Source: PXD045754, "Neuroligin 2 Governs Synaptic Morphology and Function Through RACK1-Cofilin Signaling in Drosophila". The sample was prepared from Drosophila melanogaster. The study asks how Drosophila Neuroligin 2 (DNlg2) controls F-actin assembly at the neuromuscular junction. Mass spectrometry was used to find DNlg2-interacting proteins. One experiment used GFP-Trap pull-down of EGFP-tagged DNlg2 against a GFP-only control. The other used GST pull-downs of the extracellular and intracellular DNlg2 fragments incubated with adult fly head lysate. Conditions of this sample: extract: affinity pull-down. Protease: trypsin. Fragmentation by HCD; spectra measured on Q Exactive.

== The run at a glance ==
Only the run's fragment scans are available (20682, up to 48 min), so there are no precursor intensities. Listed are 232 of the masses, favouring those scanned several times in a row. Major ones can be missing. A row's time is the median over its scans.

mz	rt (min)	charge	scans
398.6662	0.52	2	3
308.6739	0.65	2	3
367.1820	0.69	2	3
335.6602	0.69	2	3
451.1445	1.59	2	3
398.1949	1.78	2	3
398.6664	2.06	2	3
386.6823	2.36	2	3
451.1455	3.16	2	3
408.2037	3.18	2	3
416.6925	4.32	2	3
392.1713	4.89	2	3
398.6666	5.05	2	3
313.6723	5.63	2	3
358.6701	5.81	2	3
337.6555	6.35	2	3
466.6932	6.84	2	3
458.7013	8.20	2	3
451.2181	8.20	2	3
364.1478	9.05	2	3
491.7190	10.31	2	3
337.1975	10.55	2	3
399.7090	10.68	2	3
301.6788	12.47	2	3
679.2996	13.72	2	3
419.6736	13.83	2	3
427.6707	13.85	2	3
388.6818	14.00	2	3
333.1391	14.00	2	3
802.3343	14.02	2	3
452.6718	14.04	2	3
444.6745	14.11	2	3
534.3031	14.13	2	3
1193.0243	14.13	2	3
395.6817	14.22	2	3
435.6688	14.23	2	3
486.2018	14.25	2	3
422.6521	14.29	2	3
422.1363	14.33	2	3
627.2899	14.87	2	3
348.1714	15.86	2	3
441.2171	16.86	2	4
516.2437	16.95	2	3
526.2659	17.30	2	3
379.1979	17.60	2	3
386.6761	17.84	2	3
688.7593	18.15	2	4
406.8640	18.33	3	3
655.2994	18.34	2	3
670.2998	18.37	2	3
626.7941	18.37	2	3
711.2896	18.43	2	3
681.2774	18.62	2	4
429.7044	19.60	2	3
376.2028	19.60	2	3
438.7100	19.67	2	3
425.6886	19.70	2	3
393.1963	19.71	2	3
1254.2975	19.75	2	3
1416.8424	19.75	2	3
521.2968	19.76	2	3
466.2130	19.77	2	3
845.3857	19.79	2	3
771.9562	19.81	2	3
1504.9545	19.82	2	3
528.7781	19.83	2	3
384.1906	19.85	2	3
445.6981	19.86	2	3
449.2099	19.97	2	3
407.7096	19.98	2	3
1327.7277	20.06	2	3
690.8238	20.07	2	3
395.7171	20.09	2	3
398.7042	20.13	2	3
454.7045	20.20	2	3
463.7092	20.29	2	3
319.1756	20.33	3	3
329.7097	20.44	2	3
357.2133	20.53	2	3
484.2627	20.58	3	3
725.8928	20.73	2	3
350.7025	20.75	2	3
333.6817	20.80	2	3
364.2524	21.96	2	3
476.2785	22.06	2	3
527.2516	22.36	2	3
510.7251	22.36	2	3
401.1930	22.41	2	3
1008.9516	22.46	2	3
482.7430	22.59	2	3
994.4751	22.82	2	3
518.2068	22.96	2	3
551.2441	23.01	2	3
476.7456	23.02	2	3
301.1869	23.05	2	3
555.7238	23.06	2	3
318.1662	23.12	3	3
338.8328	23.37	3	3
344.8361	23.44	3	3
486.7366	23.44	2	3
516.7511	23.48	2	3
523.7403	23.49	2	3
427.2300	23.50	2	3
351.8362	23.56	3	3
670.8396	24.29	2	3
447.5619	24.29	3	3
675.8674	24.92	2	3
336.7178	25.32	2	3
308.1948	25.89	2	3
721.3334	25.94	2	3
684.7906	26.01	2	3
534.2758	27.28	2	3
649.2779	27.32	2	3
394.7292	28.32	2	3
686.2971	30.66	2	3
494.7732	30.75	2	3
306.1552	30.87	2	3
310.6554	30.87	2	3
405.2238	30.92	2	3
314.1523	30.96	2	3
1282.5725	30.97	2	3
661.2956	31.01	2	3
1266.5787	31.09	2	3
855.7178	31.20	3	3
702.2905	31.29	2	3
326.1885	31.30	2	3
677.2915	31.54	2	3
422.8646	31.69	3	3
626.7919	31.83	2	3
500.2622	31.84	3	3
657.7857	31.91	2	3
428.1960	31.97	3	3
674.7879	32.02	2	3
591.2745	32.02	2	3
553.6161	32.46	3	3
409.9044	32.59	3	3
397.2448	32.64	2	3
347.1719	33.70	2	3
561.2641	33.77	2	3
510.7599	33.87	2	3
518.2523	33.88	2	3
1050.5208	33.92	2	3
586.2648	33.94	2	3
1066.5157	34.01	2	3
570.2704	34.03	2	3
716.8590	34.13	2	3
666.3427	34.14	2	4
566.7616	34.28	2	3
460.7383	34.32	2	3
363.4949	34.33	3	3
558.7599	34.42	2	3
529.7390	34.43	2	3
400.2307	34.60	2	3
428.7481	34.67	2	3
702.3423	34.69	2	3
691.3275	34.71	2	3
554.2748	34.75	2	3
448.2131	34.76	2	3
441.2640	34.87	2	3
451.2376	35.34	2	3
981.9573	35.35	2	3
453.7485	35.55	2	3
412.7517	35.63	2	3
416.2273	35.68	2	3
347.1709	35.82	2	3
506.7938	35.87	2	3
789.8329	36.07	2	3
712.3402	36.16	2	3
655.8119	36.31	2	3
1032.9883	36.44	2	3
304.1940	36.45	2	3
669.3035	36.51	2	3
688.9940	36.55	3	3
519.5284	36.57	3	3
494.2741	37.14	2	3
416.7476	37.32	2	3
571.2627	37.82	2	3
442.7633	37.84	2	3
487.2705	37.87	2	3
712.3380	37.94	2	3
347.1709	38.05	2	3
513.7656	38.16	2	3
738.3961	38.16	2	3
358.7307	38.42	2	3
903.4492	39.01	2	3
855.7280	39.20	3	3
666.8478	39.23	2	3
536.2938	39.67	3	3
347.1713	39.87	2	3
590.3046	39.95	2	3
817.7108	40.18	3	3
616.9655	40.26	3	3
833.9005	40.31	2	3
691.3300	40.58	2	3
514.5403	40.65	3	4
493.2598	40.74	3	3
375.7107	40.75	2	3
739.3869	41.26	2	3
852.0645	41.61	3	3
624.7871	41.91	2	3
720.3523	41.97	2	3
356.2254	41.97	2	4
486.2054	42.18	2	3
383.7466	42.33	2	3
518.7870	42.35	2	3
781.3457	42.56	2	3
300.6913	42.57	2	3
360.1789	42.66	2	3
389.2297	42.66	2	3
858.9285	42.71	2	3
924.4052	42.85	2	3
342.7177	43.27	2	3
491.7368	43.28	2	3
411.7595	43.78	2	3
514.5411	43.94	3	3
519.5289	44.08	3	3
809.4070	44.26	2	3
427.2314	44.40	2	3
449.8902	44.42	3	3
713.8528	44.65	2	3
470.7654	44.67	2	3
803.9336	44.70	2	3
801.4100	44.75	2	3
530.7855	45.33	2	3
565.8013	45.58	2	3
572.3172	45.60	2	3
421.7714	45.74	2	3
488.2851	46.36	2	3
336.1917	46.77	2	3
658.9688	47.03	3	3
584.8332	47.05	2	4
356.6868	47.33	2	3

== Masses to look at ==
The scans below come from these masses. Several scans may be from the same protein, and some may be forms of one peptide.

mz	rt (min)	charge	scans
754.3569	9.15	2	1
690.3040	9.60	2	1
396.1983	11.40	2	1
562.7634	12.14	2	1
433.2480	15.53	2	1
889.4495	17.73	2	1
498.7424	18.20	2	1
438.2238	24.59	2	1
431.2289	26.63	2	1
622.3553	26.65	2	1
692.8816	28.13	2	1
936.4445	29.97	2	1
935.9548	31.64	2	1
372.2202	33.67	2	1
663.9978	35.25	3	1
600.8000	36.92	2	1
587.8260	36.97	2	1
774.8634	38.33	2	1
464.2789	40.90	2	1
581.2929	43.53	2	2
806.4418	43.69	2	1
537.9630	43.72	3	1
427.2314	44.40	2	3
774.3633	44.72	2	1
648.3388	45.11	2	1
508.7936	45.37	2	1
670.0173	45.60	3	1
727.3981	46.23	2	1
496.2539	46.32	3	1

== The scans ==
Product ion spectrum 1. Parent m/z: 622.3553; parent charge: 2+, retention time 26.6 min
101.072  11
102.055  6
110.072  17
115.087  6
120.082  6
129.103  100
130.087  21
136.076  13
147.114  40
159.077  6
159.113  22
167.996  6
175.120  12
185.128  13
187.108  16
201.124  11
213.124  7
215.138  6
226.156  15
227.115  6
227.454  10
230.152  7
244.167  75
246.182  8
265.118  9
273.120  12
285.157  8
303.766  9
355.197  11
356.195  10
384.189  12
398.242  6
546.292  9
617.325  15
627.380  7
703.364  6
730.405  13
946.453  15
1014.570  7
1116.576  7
Proposed sequence: KTGNLLASSQPK
Assignment confidence: high, 99%
Protein: Granny smith, isoform F (grsm, A0A0C4FEI8)
Marked peaks: 129.103: y1-H2O, 244.167: y2, 147.114: y1, 130.087: y1-NH3, 226.156: y2-H2O, 617.325: y6, 730.405: y7, 384.189: b4-NH3, 273.120: internal TGN, 355.197: y3-NH3, 101.072: Q immonium, 546.292: y5, 285.157: internal GNL, 1014.570: y10, 213.124: b2-NH3, 230.152: b2, 627.380: b6, 398.242: internal GNLL

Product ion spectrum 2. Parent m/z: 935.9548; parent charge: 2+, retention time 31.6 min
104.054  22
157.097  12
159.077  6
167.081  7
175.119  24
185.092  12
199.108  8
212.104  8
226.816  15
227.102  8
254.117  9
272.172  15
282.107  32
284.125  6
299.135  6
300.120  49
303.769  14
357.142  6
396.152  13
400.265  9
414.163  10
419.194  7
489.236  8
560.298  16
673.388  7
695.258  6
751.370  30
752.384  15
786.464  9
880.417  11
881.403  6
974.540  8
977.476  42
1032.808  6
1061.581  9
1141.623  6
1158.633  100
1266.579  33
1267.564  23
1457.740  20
Proposed sequence: GGPSDPSDPSSTIIC(cam)KPR
Assignment confidence: high, 99%
Protein: Bent, isoform F (bt, D1YSG0)
Marked peaks: 1158.633: y10, 300.120: internal PSD, 282.107: internal PSD-H2O, 175.119: y1, 1457.740: y13, 560.298: y4, 272.172: y2, 396.152: b5-H2O, 157.097: internal PS-CO, 185.092: internal PS, 414.163: b5, 400.265: y3, 786.464: y6, 1061.581: y9, 974.540: y8, 212.104: b3, 673.388: y5, 167.081: internal PS-H2O, 357.142: internal GPSD, 695.258: b8-H2O, 299.135: b4, 1141.623: y10-NH3

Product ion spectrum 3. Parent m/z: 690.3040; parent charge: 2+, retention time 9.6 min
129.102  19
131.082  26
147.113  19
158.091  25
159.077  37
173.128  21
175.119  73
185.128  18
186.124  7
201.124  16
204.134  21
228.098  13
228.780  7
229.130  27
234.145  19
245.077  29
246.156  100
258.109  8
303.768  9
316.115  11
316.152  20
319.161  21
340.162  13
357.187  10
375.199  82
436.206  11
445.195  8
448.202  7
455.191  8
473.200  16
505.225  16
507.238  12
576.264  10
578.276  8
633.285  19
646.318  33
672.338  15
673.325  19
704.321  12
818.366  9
Proposed sequence: SASSTGANAGAGEDGK
Assignment confidence: high, 99%
Protein: LD30155p (lost, Q9VN21)
Marked peaks: 159.077: b2, 131.082: a2, 319.161: y3, 204.134: y2, 633.285: y7, 129.102: y1-H2O, 147.113: y1, 505.225: y5, 473.200: b6-H2O, 228.098: b3-H2O, 704.321: y8, 576.264: y6, 818.366: y9, 258.109: internal AGE, 186.124: y2-H2O, 448.202: y4

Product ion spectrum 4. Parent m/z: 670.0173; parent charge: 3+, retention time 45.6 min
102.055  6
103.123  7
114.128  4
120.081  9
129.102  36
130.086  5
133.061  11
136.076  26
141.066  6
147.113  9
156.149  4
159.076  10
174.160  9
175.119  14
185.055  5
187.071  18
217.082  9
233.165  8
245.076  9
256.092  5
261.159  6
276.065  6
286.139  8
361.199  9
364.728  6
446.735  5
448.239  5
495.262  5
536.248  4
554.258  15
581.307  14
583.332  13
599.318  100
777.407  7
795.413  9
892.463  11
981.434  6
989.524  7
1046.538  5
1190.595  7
Proposed sequence: IFAQNVAGLSTESSASQAVK
Assignment confidence: low, 60%
Next best: none of these, low, 40%
Protein: Bent, isoform F (bt, D1YSG0), if the peptide is right
Marked peaks: 129.102: y1-H2O, 120.081: F immonium, 147.113: y1, 233.165: a2, 777.407: y8, 1190.595: y12-NH3, 102.055: E immonium, 261.159: b2, 130.086: y1-NH3

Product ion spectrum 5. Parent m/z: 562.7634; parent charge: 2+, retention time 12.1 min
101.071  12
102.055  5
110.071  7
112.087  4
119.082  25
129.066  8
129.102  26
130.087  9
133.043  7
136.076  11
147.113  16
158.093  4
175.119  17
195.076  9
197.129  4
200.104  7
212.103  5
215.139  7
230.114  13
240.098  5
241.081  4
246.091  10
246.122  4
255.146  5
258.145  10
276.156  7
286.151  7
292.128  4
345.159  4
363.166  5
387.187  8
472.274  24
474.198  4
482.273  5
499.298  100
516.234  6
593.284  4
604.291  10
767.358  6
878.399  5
Proposed sequence: TQQYAQEEK
Assignment confidence: high, 99%
Protein: AT08590p (Ccdc6, Q8IHE7)
Marked peaks: 129.102: y1-H2O, 147.113: y1, 230.114: b2, 101.071: Q immonium, 136.076: Y immonium, 604.291: y5, 258.145: y2-H2O, 130.087: y1-NH3, 387.187: y3-H2O, 276.156: y2, 516.234: y4-NH3, 767.358: y6, 363.166: internal QYA, 212.103: b2-H2O, 102.055: E immonium

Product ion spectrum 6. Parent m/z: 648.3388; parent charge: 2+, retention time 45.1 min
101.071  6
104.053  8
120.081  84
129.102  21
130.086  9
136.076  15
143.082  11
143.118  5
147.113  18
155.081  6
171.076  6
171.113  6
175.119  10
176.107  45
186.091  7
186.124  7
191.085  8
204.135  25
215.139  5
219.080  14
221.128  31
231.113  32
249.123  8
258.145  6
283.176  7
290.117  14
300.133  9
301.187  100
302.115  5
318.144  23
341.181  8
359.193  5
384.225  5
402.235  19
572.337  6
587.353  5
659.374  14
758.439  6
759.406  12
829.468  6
Proposed sequence: FTSMAVSGLTPGK
Assignment confidence: high, 99%
Protein: Bent, isoform F (bt, D1YSG0)
Marked peaks: 301.187: y3, 120.081: F immonium, 231.113: b2-H2O, 221.128: a2, 204.135: y2, 318.144: b3-H2O, 129.102: y1-H2O, 402.235: y4, 147.113: y1, 219.080: internal SM, 659.374: y7, 290.117: internal SMA, 130.086: y1-NH3, 249.123: b2, 191.085: internal SM-CO, 104.053: M immonium, 283.176: y3-H2O, 186.124: y2-H2O, 155.081: internal PG, 758.439: y8, 572.337: y6, 258.145: internal AVS, 171.113: internal AV, 384.225: y4-H2O, 215.139: internal LT, 359.193: internal SGLT, 143.118: internal AV-CO

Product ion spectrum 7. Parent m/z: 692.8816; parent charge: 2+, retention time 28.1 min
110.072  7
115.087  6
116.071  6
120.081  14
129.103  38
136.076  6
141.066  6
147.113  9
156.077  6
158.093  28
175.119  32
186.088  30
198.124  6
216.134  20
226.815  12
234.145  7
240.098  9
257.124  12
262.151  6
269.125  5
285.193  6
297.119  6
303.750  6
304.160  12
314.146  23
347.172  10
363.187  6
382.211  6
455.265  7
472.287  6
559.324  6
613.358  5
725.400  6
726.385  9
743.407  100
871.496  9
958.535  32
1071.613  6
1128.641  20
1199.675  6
Proposed sequence: NAAGLSKPSSPSLR
Assignment confidence: high, 99%
Protein: Bent, isoform F (bt, D1YSG0)
Marked peaks: 743.407: y7, 175.119: y1, 958.535: y9, 186.088: b2, 158.093: a2, 314.146: b4, 216.134: internal SK, 1128.641: y11, 257.124: b3, 240.098: b3-NH3, 871.496: y8, 726.385: y7-NH3, 455.265: y4-NH3, 1199.675: y12, 1071.613: y10, 559.324: y5, 725.400: y7-H2O, 198.124: internal SK-H2O, 472.287: y4, 297.119: b4-NH3

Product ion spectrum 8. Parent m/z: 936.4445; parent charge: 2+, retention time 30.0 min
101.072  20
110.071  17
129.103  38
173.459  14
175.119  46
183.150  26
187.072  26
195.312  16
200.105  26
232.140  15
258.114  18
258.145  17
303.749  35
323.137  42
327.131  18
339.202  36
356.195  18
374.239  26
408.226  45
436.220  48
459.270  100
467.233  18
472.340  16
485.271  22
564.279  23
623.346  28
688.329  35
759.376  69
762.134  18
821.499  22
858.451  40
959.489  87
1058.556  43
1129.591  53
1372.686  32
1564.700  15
Proposed sequence: ADAQNGGEAVTVAGGDVGGAR
Assignment confidence: high, 99%
Protein: LD30155p (lost, Q9VN21)
Marked peaks: 459.270: y5, 959.489: y11, 759.376: y9, 1129.591: y13, 175.119: y1, 1058.556: y12, 858.451: y10, 688.329: y8, 1372.686: y16, 187.072: b2, 200.105: internal AQ, 101.072: Q immonium

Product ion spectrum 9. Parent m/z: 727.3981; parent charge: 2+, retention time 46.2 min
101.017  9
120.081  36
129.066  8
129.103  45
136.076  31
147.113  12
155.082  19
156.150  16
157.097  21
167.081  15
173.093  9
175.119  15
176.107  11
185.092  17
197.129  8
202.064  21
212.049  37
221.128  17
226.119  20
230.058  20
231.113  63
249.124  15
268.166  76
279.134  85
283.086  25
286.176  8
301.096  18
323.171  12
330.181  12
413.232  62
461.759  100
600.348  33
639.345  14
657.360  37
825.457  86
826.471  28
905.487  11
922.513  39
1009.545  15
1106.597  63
Proposed sequence: FTVPSPPGAPQVTR
Assignment confidence: fairly high, 90%
Protein: Bent, isoform F (bt, D1YSG0)
Marked peaks: 461.759: y9++, 825.457: y8, 231.113: b2-H2O, 1106.597: y11, 413.232: y8++, 922.513: y9, 120.081: F immonium, 600.348: y5, 157.097: internal PS-CO, 226.119: internal PQ, 155.082: internal PG, 185.092: internal PS, 221.128: a2, 175.119: y1, 1009.545: y10, 249.124: b2, 167.081: internal PS-H2O, 323.171: internal PPGA, 330.181: b3-H2O, 905.487: y9-NH3, 197.129: internal VP, 129.066: internal GA

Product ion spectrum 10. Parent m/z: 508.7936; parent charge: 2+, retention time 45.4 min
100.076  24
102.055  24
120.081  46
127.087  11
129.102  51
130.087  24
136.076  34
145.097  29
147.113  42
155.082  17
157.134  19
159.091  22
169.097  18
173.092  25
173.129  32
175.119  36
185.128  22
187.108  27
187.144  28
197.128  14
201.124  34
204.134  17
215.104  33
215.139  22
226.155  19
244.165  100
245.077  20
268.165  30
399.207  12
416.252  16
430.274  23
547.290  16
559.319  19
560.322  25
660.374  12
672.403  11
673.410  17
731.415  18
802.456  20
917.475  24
Proposed sequence: ATLAIMTAPK
Assignment confidence: high, 99%
Protein: Bent, isoform F (bt, D1YSG0)
Marked peaks: 244.165: y2, 129.102: y1-H2O, 147.113: y1, 268.165: b3-H2O, 145.097: a2, 173.092: b2, 130.087: y1-NH3, 226.155: y2-H2O, 731.415: y7, 155.082: b2-H2O, 547.290: y5, 416.252: y4, 660.374: y6

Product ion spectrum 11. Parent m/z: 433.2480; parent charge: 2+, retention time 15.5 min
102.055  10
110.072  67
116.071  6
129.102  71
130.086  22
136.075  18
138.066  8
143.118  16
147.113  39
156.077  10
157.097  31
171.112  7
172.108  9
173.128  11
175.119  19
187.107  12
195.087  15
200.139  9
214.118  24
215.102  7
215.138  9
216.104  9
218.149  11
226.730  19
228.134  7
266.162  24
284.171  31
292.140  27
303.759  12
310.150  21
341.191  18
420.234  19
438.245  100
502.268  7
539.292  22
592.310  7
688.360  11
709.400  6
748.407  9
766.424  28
Proposed sequence: VGGLTPGHK
Assignment confidence: high, 99%
Protein: Bent, isoform F (bt, D1YSG0)
Marked peaks: 438.245: y4, 129.102: a2, 110.072: H immonium, 147.113: y1, 284.171: y2, 157.097: b2, 766.424: y8, 292.140: internal PGH, 266.162: y2-H2O, 214.118: b3, 130.086: y1-NH3, 539.292: y5, 420.234: y4-H2O, 341.191: y3, 143.118: internal GL-CO, 195.087: internal GH, 748.407: y8-H2O, 215.138: internal LT, 171.112: internal GL, 228.134: internal GGL, 709.400: y7

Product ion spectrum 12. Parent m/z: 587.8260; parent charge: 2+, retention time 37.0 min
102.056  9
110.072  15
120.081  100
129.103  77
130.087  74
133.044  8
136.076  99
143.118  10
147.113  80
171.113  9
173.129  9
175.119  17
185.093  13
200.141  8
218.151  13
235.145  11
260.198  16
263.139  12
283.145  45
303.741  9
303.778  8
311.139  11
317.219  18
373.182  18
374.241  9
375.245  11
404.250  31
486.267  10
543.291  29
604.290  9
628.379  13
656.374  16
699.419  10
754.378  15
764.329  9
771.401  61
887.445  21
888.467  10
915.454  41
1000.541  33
Proposed sequence: RSEIGLDSGLK
Assignment confidence: high, 99%
Protein: LD30155p (lost, Q9VN21)
Marked peaks: 147.113: y1, 129.103: y1-H2O, 130.087: y1-NH3, 771.401: b7, 915.454: b9, 1000.541: y10-H2O, 404.250: y4, 543.291: b5, 373.182: b3, 317.219: y3, 260.198: y2, 656.374: b6, 754.378: b7-NH3, 628.379: a6, 143.118: internal IG-CO, 486.267: b4, 171.113: internal IG, 102.056: E immonium

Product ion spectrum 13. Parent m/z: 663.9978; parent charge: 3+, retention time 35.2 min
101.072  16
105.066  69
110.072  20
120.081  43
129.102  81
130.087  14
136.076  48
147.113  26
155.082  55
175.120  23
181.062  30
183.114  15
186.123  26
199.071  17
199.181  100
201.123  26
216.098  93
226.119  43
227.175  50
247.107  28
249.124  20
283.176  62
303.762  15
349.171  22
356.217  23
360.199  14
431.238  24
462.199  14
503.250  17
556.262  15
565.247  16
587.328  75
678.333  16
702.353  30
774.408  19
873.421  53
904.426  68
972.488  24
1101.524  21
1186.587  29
Proposed sequence: SQYTVPGAPGKPELTDSDK
Assignment confidence: fairly high, 90%
Protein: Bent, isoform F (bt, D1YSG0)
Marked peaks: 216.098: b2, 129.102: y1-H2O, 904.426: y8, 283.176: internal PGK, 136.076: Y immonium, 226.119: internal PGA, 1186.587: y11, 147.113: y1, 349.171: y3, 199.071: b2-NH3, 101.072: Q immonium, 565.247: y5, 678.333: y6, 556.262: internal PELTD, 130.087: y1-NH3, 462.199: b4-H2O

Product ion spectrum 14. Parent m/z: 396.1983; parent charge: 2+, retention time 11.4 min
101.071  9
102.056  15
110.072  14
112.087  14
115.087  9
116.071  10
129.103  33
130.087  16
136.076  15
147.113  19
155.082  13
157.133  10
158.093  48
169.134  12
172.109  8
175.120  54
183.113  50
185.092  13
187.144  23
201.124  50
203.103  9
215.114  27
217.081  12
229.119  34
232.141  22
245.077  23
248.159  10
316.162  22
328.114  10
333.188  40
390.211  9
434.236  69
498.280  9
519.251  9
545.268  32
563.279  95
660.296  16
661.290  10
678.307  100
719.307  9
Proposed sequence: LDETTGR
Assignment confidence: high, 99%
Protein: Bent, isoform F (bt, D1YSG0)
Marked peaks: 678.307: y6, 563.279: y5, 434.236: y4, 175.120: y1, 201.124: a2, 158.093: y1-NH3, 333.188: y3, 229.119: b2, 545.268: y5-H2O, 215.114: y2-NH3, 245.077: internal DE, 316.162: y3-NH3, 232.141: y2, 660.296: y6-H2O, 102.056: E immonium, 112.087: R-NH3 immonium, 185.092: internal TT-H2O, 217.081: internal DE-CO, 203.103: internal TT

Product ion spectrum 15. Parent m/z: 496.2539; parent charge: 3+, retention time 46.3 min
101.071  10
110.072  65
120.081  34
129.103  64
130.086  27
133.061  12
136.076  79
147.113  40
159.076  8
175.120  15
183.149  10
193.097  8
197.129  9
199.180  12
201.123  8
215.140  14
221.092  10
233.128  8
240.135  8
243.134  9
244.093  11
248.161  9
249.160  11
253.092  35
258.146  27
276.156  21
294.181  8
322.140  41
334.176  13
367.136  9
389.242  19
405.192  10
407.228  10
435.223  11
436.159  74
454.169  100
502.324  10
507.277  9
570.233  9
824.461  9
Proposed sequence: HDGGSPITGYIIEK
Assignment confidence: high, 99%
Protein: Bent, isoform F (bt, D1YSG0)
Marked peaks: 454.169: b5, 136.076: Y immonium, 436.159: b5-H2O, 110.072: H immonium, 129.103: y1-H2O, 322.140: internal TGY, 147.113: y1, 253.092: b2, 258.146: y2-H2O, 130.086: y1-NH3, 276.156: y2, 389.242: y3, 215.140: internal IT, 334.176: internal GYI, 435.223: internal ITGY, 221.092: internal GY, 502.324: y4, 197.129: internal IT-H2O, 243.134: internal IE, 367.136: b4, 159.076: internal TG, 193.097: internal GY-CO

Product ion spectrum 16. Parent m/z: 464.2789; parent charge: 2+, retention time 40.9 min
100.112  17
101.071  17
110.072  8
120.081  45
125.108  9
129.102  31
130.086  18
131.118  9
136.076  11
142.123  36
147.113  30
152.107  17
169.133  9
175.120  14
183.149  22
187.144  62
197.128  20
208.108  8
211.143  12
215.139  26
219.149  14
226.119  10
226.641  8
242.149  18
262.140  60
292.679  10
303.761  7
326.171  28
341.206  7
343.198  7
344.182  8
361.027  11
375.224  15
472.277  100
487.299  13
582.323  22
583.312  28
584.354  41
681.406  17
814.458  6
Proposed sequence: LTIQPLDK
Assignment confidence: high, 99%
Protein: Bent, isoform F (bt, D1YSG0)
Marked peaks: 472.277: y4, 187.144: a2, 262.140: y2, 129.102: y1-H2O, 147.113: y1, 583.312: y5-NH3, 326.171: internal PLD, 215.139: b2, 582.323: y5-H2O, 183.149: internal PL-CO, 197.128: b2-H2O, 242.149: internal IQ, 130.086: y1-NH3, 101.071: Q immonium, 375.224: y3, 211.143: internal PL, 226.119: internal QP, 343.198: internal TIQ

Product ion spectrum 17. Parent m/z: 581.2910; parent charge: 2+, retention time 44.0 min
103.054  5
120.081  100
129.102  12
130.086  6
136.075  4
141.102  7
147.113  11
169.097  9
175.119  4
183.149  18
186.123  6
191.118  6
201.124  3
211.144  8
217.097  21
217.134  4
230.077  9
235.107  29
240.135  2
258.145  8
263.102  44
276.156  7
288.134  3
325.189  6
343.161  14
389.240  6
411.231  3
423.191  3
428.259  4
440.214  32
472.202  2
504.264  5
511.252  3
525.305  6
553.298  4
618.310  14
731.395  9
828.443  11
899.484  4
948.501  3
Proposed sequence: FDAPINDIEK
Assignment confidence: high, 99%
Protein: Small ribosomal subunit protein uS8B (RpS15Ab, Q7KR04)
Marked peaks: 120.081: F immonium, 263.102: b2, 440.214: internal PIND, 235.107: a2, 183.149: internal PI-CO, 343.161: internal IND, 618.310: y5, 129.102: y1-H2O, 147.113: y1, 828.443: y7, 731.395: y6, 230.077: internal ND, 169.097: internal AP, 258.145: y2-H2O, 211.144: internal PI, 276.156: y2, 141.102: internal AP-CO, 325.189: internal PIN, 130.086: y1-NH3, 389.240: y3, 504.264: y4, 553.298: internal PINDI, 899.484: y8, 472.202: internal NDIE

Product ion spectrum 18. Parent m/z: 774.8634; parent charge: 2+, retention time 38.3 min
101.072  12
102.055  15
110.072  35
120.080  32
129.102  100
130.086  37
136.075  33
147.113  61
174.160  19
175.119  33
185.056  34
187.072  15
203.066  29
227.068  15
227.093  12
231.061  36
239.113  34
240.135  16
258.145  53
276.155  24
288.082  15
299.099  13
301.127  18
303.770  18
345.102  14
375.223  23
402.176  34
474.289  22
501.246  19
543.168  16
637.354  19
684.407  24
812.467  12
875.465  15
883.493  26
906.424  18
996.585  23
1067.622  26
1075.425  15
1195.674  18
Proposed sequence: DDGGSEITHYVVEK
Assignment confidence: high, 99%
Protein: Bent, isoform F (bt, D1YSG0)
Marked peaks: 129.102: y1-H2O, 147.113: y1, 258.145: y2-H2O, 130.086: y1-NH3, 231.061: b2, 110.072: H immonium, 239.113: internal TH, 402.176: internal THY, 136.075: Y immonium, 203.066: a2, 276.155: y2, 375.223: y3, 474.289: y4, 501.246: internal THYV, 637.354: y5, 301.127: internal HY, 543.168: b6-H2O, 1075.425: b10, 875.465: y7, 288.082: b3, 102.055: E immonium, 345.102: b4

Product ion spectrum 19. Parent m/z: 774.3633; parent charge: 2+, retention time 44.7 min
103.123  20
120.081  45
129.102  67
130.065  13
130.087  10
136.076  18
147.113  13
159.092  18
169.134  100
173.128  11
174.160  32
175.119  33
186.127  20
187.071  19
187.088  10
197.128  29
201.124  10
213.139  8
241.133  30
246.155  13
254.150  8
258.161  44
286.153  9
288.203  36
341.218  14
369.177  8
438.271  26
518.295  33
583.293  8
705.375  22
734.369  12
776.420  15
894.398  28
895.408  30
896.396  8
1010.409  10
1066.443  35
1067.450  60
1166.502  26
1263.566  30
Proposed sequence: WVPVGDC(cam)TDTEIR
Assignment confidence: high, 99%
Protein: Bent, isoform F (bt, D1YSG0)
Marked peaks: 258.161: a2, 288.203: y2, 1066.443: y9, 518.295: y4, 175.119: y1, 895.408: y7 iso1, 894.398: y7, 159.092: W immonium, 734.369: y6, 286.153: b2, 369.177: internal PVGD, 254.150: internal PVG

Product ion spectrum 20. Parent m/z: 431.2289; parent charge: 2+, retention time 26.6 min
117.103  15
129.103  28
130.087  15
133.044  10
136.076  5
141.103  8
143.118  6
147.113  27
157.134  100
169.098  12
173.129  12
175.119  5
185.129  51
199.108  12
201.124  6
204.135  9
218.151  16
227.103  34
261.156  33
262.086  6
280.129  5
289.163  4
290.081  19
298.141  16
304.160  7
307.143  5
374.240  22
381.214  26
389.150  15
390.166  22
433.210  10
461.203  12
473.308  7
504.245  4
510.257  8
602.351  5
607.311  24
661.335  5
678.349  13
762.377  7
Proposed sequence: VC(cam)EVLGGK
Assignment confidence: high, 99%
Protein: Bent, isoform F (bt, D1YSG0)
Marked peaks: 261.156: y3, 129.103: y1-H2O, 147.113: y1, 374.240: y4, 130.087: y1-NH3, 389.150: b3, 133.044: C(cam) immonium, 204.135: y2, 762.377: y7, 473.308: y5, 602.351: y6
Probably mixed in: ALAPEYAK (2+, m/z 431.74): 185.129: b2, 218.151: y2, 381.214: y3, 510.257: y4, 607.311: y5, 678.349: y6

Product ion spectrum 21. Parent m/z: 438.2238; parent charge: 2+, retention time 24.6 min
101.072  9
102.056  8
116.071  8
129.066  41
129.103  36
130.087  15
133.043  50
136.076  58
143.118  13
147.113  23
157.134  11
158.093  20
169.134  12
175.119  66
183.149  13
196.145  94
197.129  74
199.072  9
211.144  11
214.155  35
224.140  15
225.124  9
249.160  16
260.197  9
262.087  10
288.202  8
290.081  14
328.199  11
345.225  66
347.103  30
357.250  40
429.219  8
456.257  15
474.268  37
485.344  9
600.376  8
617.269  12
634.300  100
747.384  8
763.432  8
Proposed sequence: QIC(cam)EGIR
Assignment confidence: high, 99%
Protein: Bent, isoform F (bt, D1YSG0)
Marked peaks: 634.300: y5, 175.119: y1, 345.225: y3, 133.043: C(cam) immonium, 474.268: y4, 214.155: a2, 347.103: internal C(cam)EG, 158.093: y1-NH3, 456.257: y4-H2O, 224.140: b2-H2O, 290.081: internal C(cam)E, 617.269: y5-NH3, 328.199: y3-NH3, 262.087: internal C(cam)E-CO, 101.072: a1, 225.124: b2-NH3, 429.219: prec-H2O++, 288.202: y2, 747.384: y6, 102.056: E immonium

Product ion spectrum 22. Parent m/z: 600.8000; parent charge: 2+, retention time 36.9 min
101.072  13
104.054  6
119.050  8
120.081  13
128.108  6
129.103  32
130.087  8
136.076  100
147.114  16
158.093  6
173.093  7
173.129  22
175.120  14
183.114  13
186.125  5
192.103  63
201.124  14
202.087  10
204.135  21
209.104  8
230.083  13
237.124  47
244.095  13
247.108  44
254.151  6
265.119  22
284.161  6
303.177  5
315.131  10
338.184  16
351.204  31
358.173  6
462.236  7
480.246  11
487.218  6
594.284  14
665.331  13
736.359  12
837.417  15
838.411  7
Proposed sequence: YTVTAANEFGK
Assignment confidence: high, 99%
Protein: Bent, isoform F (bt, D1YSG0)
Marked peaks: 136.076: Y immonium, 237.124: a2, 247.108: b2-H2O, 129.103: y1-H2O, 351.204: y3, 265.119: b2, 173.129: internal TV-CO, 204.135: y2, 147.114: y1, 837.417: y8, 201.124: internal TV, 594.284: y5, 244.095: internal NE, 120.081: F immonium, 183.114: internal TV-H2O, 665.331: y6, 736.359: y7, 480.246: y4, 315.131: internal ANE, 130.087: y1-NH3, 173.093: internal TA, 462.236: y4-H2O, 358.173: internal TAAN, 186.125: y2-H2O

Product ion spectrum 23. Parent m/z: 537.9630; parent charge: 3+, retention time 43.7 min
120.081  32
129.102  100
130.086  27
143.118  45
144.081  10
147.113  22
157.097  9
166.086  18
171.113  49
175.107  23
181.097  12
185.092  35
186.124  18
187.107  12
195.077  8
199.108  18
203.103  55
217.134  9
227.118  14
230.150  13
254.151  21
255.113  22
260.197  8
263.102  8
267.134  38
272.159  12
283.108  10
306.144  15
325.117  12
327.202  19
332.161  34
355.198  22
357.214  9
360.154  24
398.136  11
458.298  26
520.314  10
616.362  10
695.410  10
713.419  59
Proposed sequence: NPFDVPTKPGTPTIK
Assignment confidence: fairly high, 90%
Protein: Bent, isoform F (bt, D1YSG0)
Marked peaks: 129.102: y1-H2O, 713.419: y7, 120.081: F immonium, 130.086: y1-NH3, 458.298: y4, 360.154: internal PFD, 147.113: y1, 327.202: internal PTK, 616.362: y6, 695.410: y7-H2O, 520.314: y10++, 357.214: y7++, 260.197: y2, 195.077: b2-NH3

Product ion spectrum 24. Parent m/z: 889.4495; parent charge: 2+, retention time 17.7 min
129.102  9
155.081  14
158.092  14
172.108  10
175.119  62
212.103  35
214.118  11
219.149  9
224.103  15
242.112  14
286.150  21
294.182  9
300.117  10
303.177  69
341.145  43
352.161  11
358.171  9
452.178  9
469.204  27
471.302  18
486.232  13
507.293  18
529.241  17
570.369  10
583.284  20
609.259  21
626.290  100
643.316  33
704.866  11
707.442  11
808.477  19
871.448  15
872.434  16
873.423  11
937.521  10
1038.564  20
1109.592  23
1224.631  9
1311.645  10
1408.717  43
Proposed sequence: AGPGSPSDATETHVARPK
Assignment confidence: high, 99%
Protein: Bent, isoform F (bt, D1YSG0)
Marked peaks: 1408.717: y13, 212.103: internal GPG, 469.204: internal TETH, 1109.592: y10, 1038.564: y9, 808.477: y7, 471.302: y4, 224.103: internal PGS-H2O, 242.112: internal PGS, 704.866: y13++, 352.161: b5-H2O, 570.369: y5, 300.117: internal PSD, 1311.645: y12, 937.521: y8, 129.102: y1-H2O, 1224.631: y11

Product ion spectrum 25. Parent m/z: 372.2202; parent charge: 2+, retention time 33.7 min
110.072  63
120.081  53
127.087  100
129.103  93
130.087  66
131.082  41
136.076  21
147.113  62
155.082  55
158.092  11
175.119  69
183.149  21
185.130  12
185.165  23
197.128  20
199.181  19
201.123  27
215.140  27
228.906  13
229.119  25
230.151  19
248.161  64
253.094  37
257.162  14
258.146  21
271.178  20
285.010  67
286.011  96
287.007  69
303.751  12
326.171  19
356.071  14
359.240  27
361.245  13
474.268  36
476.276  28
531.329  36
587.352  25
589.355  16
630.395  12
Proposed sequence: GPLDITK
Assignment confidence: high, 99%
Protein: Bent, isoform F (bt, D1YSG0)
Marked peaks: 127.087: a2, 129.103: y1-H2O, 130.087: y1-NH3, 248.161: y2, 147.113: y1, 155.082: b2, 476.276: y4, 326.171: internal PLD, 230.151: y2-H2O, 589.355: y5, 361.245: y3

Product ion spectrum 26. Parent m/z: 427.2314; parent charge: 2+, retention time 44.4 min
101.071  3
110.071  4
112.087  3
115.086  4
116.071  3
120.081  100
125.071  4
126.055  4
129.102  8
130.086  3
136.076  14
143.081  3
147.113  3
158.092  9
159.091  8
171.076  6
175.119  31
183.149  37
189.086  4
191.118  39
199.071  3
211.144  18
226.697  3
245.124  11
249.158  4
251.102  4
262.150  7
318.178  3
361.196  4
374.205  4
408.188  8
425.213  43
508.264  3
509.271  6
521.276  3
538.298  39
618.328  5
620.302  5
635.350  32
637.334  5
Proposed sequence: AFPLYSR
Assignment confidence: high, 99%
Protein: Granny smith, isoform F (grsm, A0A0C4FEI8)
Marked peaks: 120.081: F immonium, 425.213: y3, 191.118: a2, 538.298: y4, 183.149: internal PL-CO, 635.350: y5, 175.119: y1, 211.144: internal PL, 136.076: Y immonium, 245.124: y2-NH3, 158.092: y1-NH3, 408.188: y3-NH3, 262.150: y2, 618.328: y5-NH3, 251.102: internal YS, 374.205: internal PLY, 318.178: y5++, 112.087: R-NH3 immonium, 521.276: y4-NH3

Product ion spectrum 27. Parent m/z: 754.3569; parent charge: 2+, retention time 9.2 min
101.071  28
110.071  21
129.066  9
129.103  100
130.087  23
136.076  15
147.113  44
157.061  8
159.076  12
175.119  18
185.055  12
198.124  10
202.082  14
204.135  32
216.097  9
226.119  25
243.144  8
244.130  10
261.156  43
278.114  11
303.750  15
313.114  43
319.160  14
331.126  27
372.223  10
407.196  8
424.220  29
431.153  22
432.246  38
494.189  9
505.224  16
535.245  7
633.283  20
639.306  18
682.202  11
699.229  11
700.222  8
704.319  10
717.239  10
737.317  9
Relative to scan 3, this peptide measures about 128.11 Da heavier. Shared peaks include scan 3's y1, y2, y3, y5, y7 and y8.
Proposed sequence: KSASSTGANAGAGEDGK
Assignment confidence: fairly high, 90%
Protein: LD30155p (lost, Q9VN21)
Marked peaks: 129.103: y1-H2O, 147.113: y1, 204.135: y2, 130.087: y1-NH3, 633.283: y7, 505.224: y5, 319.160: y3, 198.124: b2-H2O, 704.319: y8

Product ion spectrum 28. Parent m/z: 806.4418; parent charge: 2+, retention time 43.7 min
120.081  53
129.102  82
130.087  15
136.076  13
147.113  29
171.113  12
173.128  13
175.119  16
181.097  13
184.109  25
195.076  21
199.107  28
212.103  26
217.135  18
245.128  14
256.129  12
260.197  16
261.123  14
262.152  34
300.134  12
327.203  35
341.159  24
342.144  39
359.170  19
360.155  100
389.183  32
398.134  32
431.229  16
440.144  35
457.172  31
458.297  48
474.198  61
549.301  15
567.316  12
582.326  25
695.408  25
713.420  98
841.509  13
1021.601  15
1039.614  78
The same neutral mass as scan 23, in a different charge state and at about the same time. Shared peaks include scan 23's y1, y2, y4 and y7.
Proposed sequence: NPFDVPTKPGTPTIK
Assignment confidence: high, 99%
Protein: Bent, isoform F (bt, D1YSG0)
Marked peaks: 360.155: internal PFD, 713.420: y7, 129.102: y1-H2O, 1039.614: y10, 474.198: b4, 120.081: F immonium, 458.297: y4, 342.144: b3-NH3, 327.203: internal PTK, 457.172: b4-NH3, 147.113: y1, 199.107: internal PT, 212.103: b2, 582.326: internal PTKPGT, 184.109: a2, 695.408: y7-H2O, 341.159: b3-H2O, 195.076: b2-NH3, 359.170: b3, 217.135: internal PF-CO, 260.197: y2, 130.087: y1-NH3, 1021.601: y10-H2O, 245.128: internal PF, 841.509: y8, 181.097: internal PT-H2O, 256.129: internal PGT, 171.113: internal PT-CO, 567.316: internal PGTPTI

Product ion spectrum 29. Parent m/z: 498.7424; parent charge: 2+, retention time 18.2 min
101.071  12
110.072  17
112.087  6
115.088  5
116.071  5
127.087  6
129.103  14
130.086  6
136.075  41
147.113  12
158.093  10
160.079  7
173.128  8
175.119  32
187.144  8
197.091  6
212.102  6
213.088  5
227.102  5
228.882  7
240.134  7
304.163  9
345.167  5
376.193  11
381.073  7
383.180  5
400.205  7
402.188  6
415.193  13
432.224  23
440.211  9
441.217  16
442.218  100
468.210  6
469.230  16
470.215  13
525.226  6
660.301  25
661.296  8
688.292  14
Proposed sequence: KTM(ox)TSQER
Assignment confidence: low, 55%
Next best: none of these, low, 45%
Protein: Protein with SprT-like domain at the N terminus (CG9203-RA, C5WLS7), if the peptide is right
Marked peaks: 175.119: y1, 432.224: y3, 415.193: y3-NH3, 101.071: Q immonium, 158.093: y1-NH3, 304.163: y2, 112.087: R-NH3 immonium

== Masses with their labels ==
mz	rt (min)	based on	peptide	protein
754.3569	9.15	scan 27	KSASSTGANAGAGEDGK	lost
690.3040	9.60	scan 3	SASSTGANAGAGEDGK	lost
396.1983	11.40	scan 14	LDETTGR	Bent, isoform F (D1YSG0)
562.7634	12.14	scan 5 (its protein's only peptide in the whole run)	TQQYAQEEK	Ccdc6 (rests on one peptide)
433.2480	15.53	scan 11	VGGLTPGHK	Bent, isoform F (D1YSG0)
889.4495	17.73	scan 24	AGPGSPSDATETHVARPK	Bent, isoform F (D1YSG0)
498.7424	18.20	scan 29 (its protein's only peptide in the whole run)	KTM(ox)TSQER (uncertain)	Protein with SprT-like domain at the N terminus (C5WLS7), if the peptide is right (rests on one peptide)
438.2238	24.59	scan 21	QIC(cam)EGIR	Bent, isoform F (D1YSG0)
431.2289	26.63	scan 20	VC(cam)EVLGGK	Bent, isoform F (D1YSG0)
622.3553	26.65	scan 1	KTGNLLASSQPK	grsm
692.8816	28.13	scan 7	NAAGLSKPSSPSLR	Bent, isoform F (D1YSG0)
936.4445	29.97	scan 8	ADAQNGGEAVTVAGGDVGGAR	lost
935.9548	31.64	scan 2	GGPSDPSDPSSTIIC(cam)KPR	Bent, isoform F (D1YSG0)
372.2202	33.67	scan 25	GPLDITK	Bent, isoform F (D1YSG0)
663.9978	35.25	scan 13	SQYTVPGAPGKPELTDSDK	Bent, isoform F (D1YSG0)
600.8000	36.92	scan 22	YTVTAANEFGK	Bent, isoform F (D1YSG0)
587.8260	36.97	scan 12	RSEIGLDSGLK	lost
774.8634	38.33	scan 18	DDGGSEITHYVVEK	Bent, isoform F (D1YSG0)
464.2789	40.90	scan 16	LTIQPLDK	Bent, isoform F (D1YSG0)
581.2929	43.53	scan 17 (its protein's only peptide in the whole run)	FDAPINDIEK	RpS15Ab (rests on one peptide)
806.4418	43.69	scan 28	NPFDVPTKPGTPTIK	Bent, isoform F (D1YSG0)
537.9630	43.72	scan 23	NPFDVPTKPGTPTIK	Bent, isoform F (D1YSG0)
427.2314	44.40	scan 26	AFPLYSR	grsm
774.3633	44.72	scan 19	WVPVGDC(cam)TDTEIR	Bent, isoform F (D1YSG0)
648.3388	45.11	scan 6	FTSMAVSGLTPGK	Bent, isoform F (D1YSG0)
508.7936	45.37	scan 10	ATLAIMTAPK	Bent, isoform F (D1YSG0)
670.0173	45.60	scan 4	IFAQNVAGLSTESSASQAVK (uncertain)	Bent, isoform F (D1YSG0), if the peptide is right
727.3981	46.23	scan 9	FTVPSPPGAPQVTR	Bent, isoform F (D1YSG0)
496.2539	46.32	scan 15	HDGGSPITGYIIEK	Bent, isoform F (D1YSG0)

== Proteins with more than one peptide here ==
- Scans 1 and 26: 2 peptides of Granny smith, isoform F (grsm, A0A0C4FEI8). These scans cover residues 251-269 of its 655 residues.
- Scans 2, 6, 7, 9, 10, 11, 13, 14, 15, 16, 18, 19, 20, 21, 22, 23, 24, 25 and 28: 18 peptides of Bent, isoform F (bt, D1YSG0). These scans cover residues 5113-5119, 5135-5143, 5170-5184, 5255-5272, 5396-5409, 5417-5429, 5549-5566, 5669-5675, 6057-6075, 6236-6246, 6779-6792, 7128-7141, 7148-7161, 7245-7252, 7733-7742, 7891-7903, 8093-8099 and 8719-8726 of its 8933 residues. Scan 4 may belong here too.
- Scans 3, 8, 12 and 27: 4 peptides of LD30155p (lost, Q9VN21). These scans cover residues 147-157 and 499-536 of its 545 residues.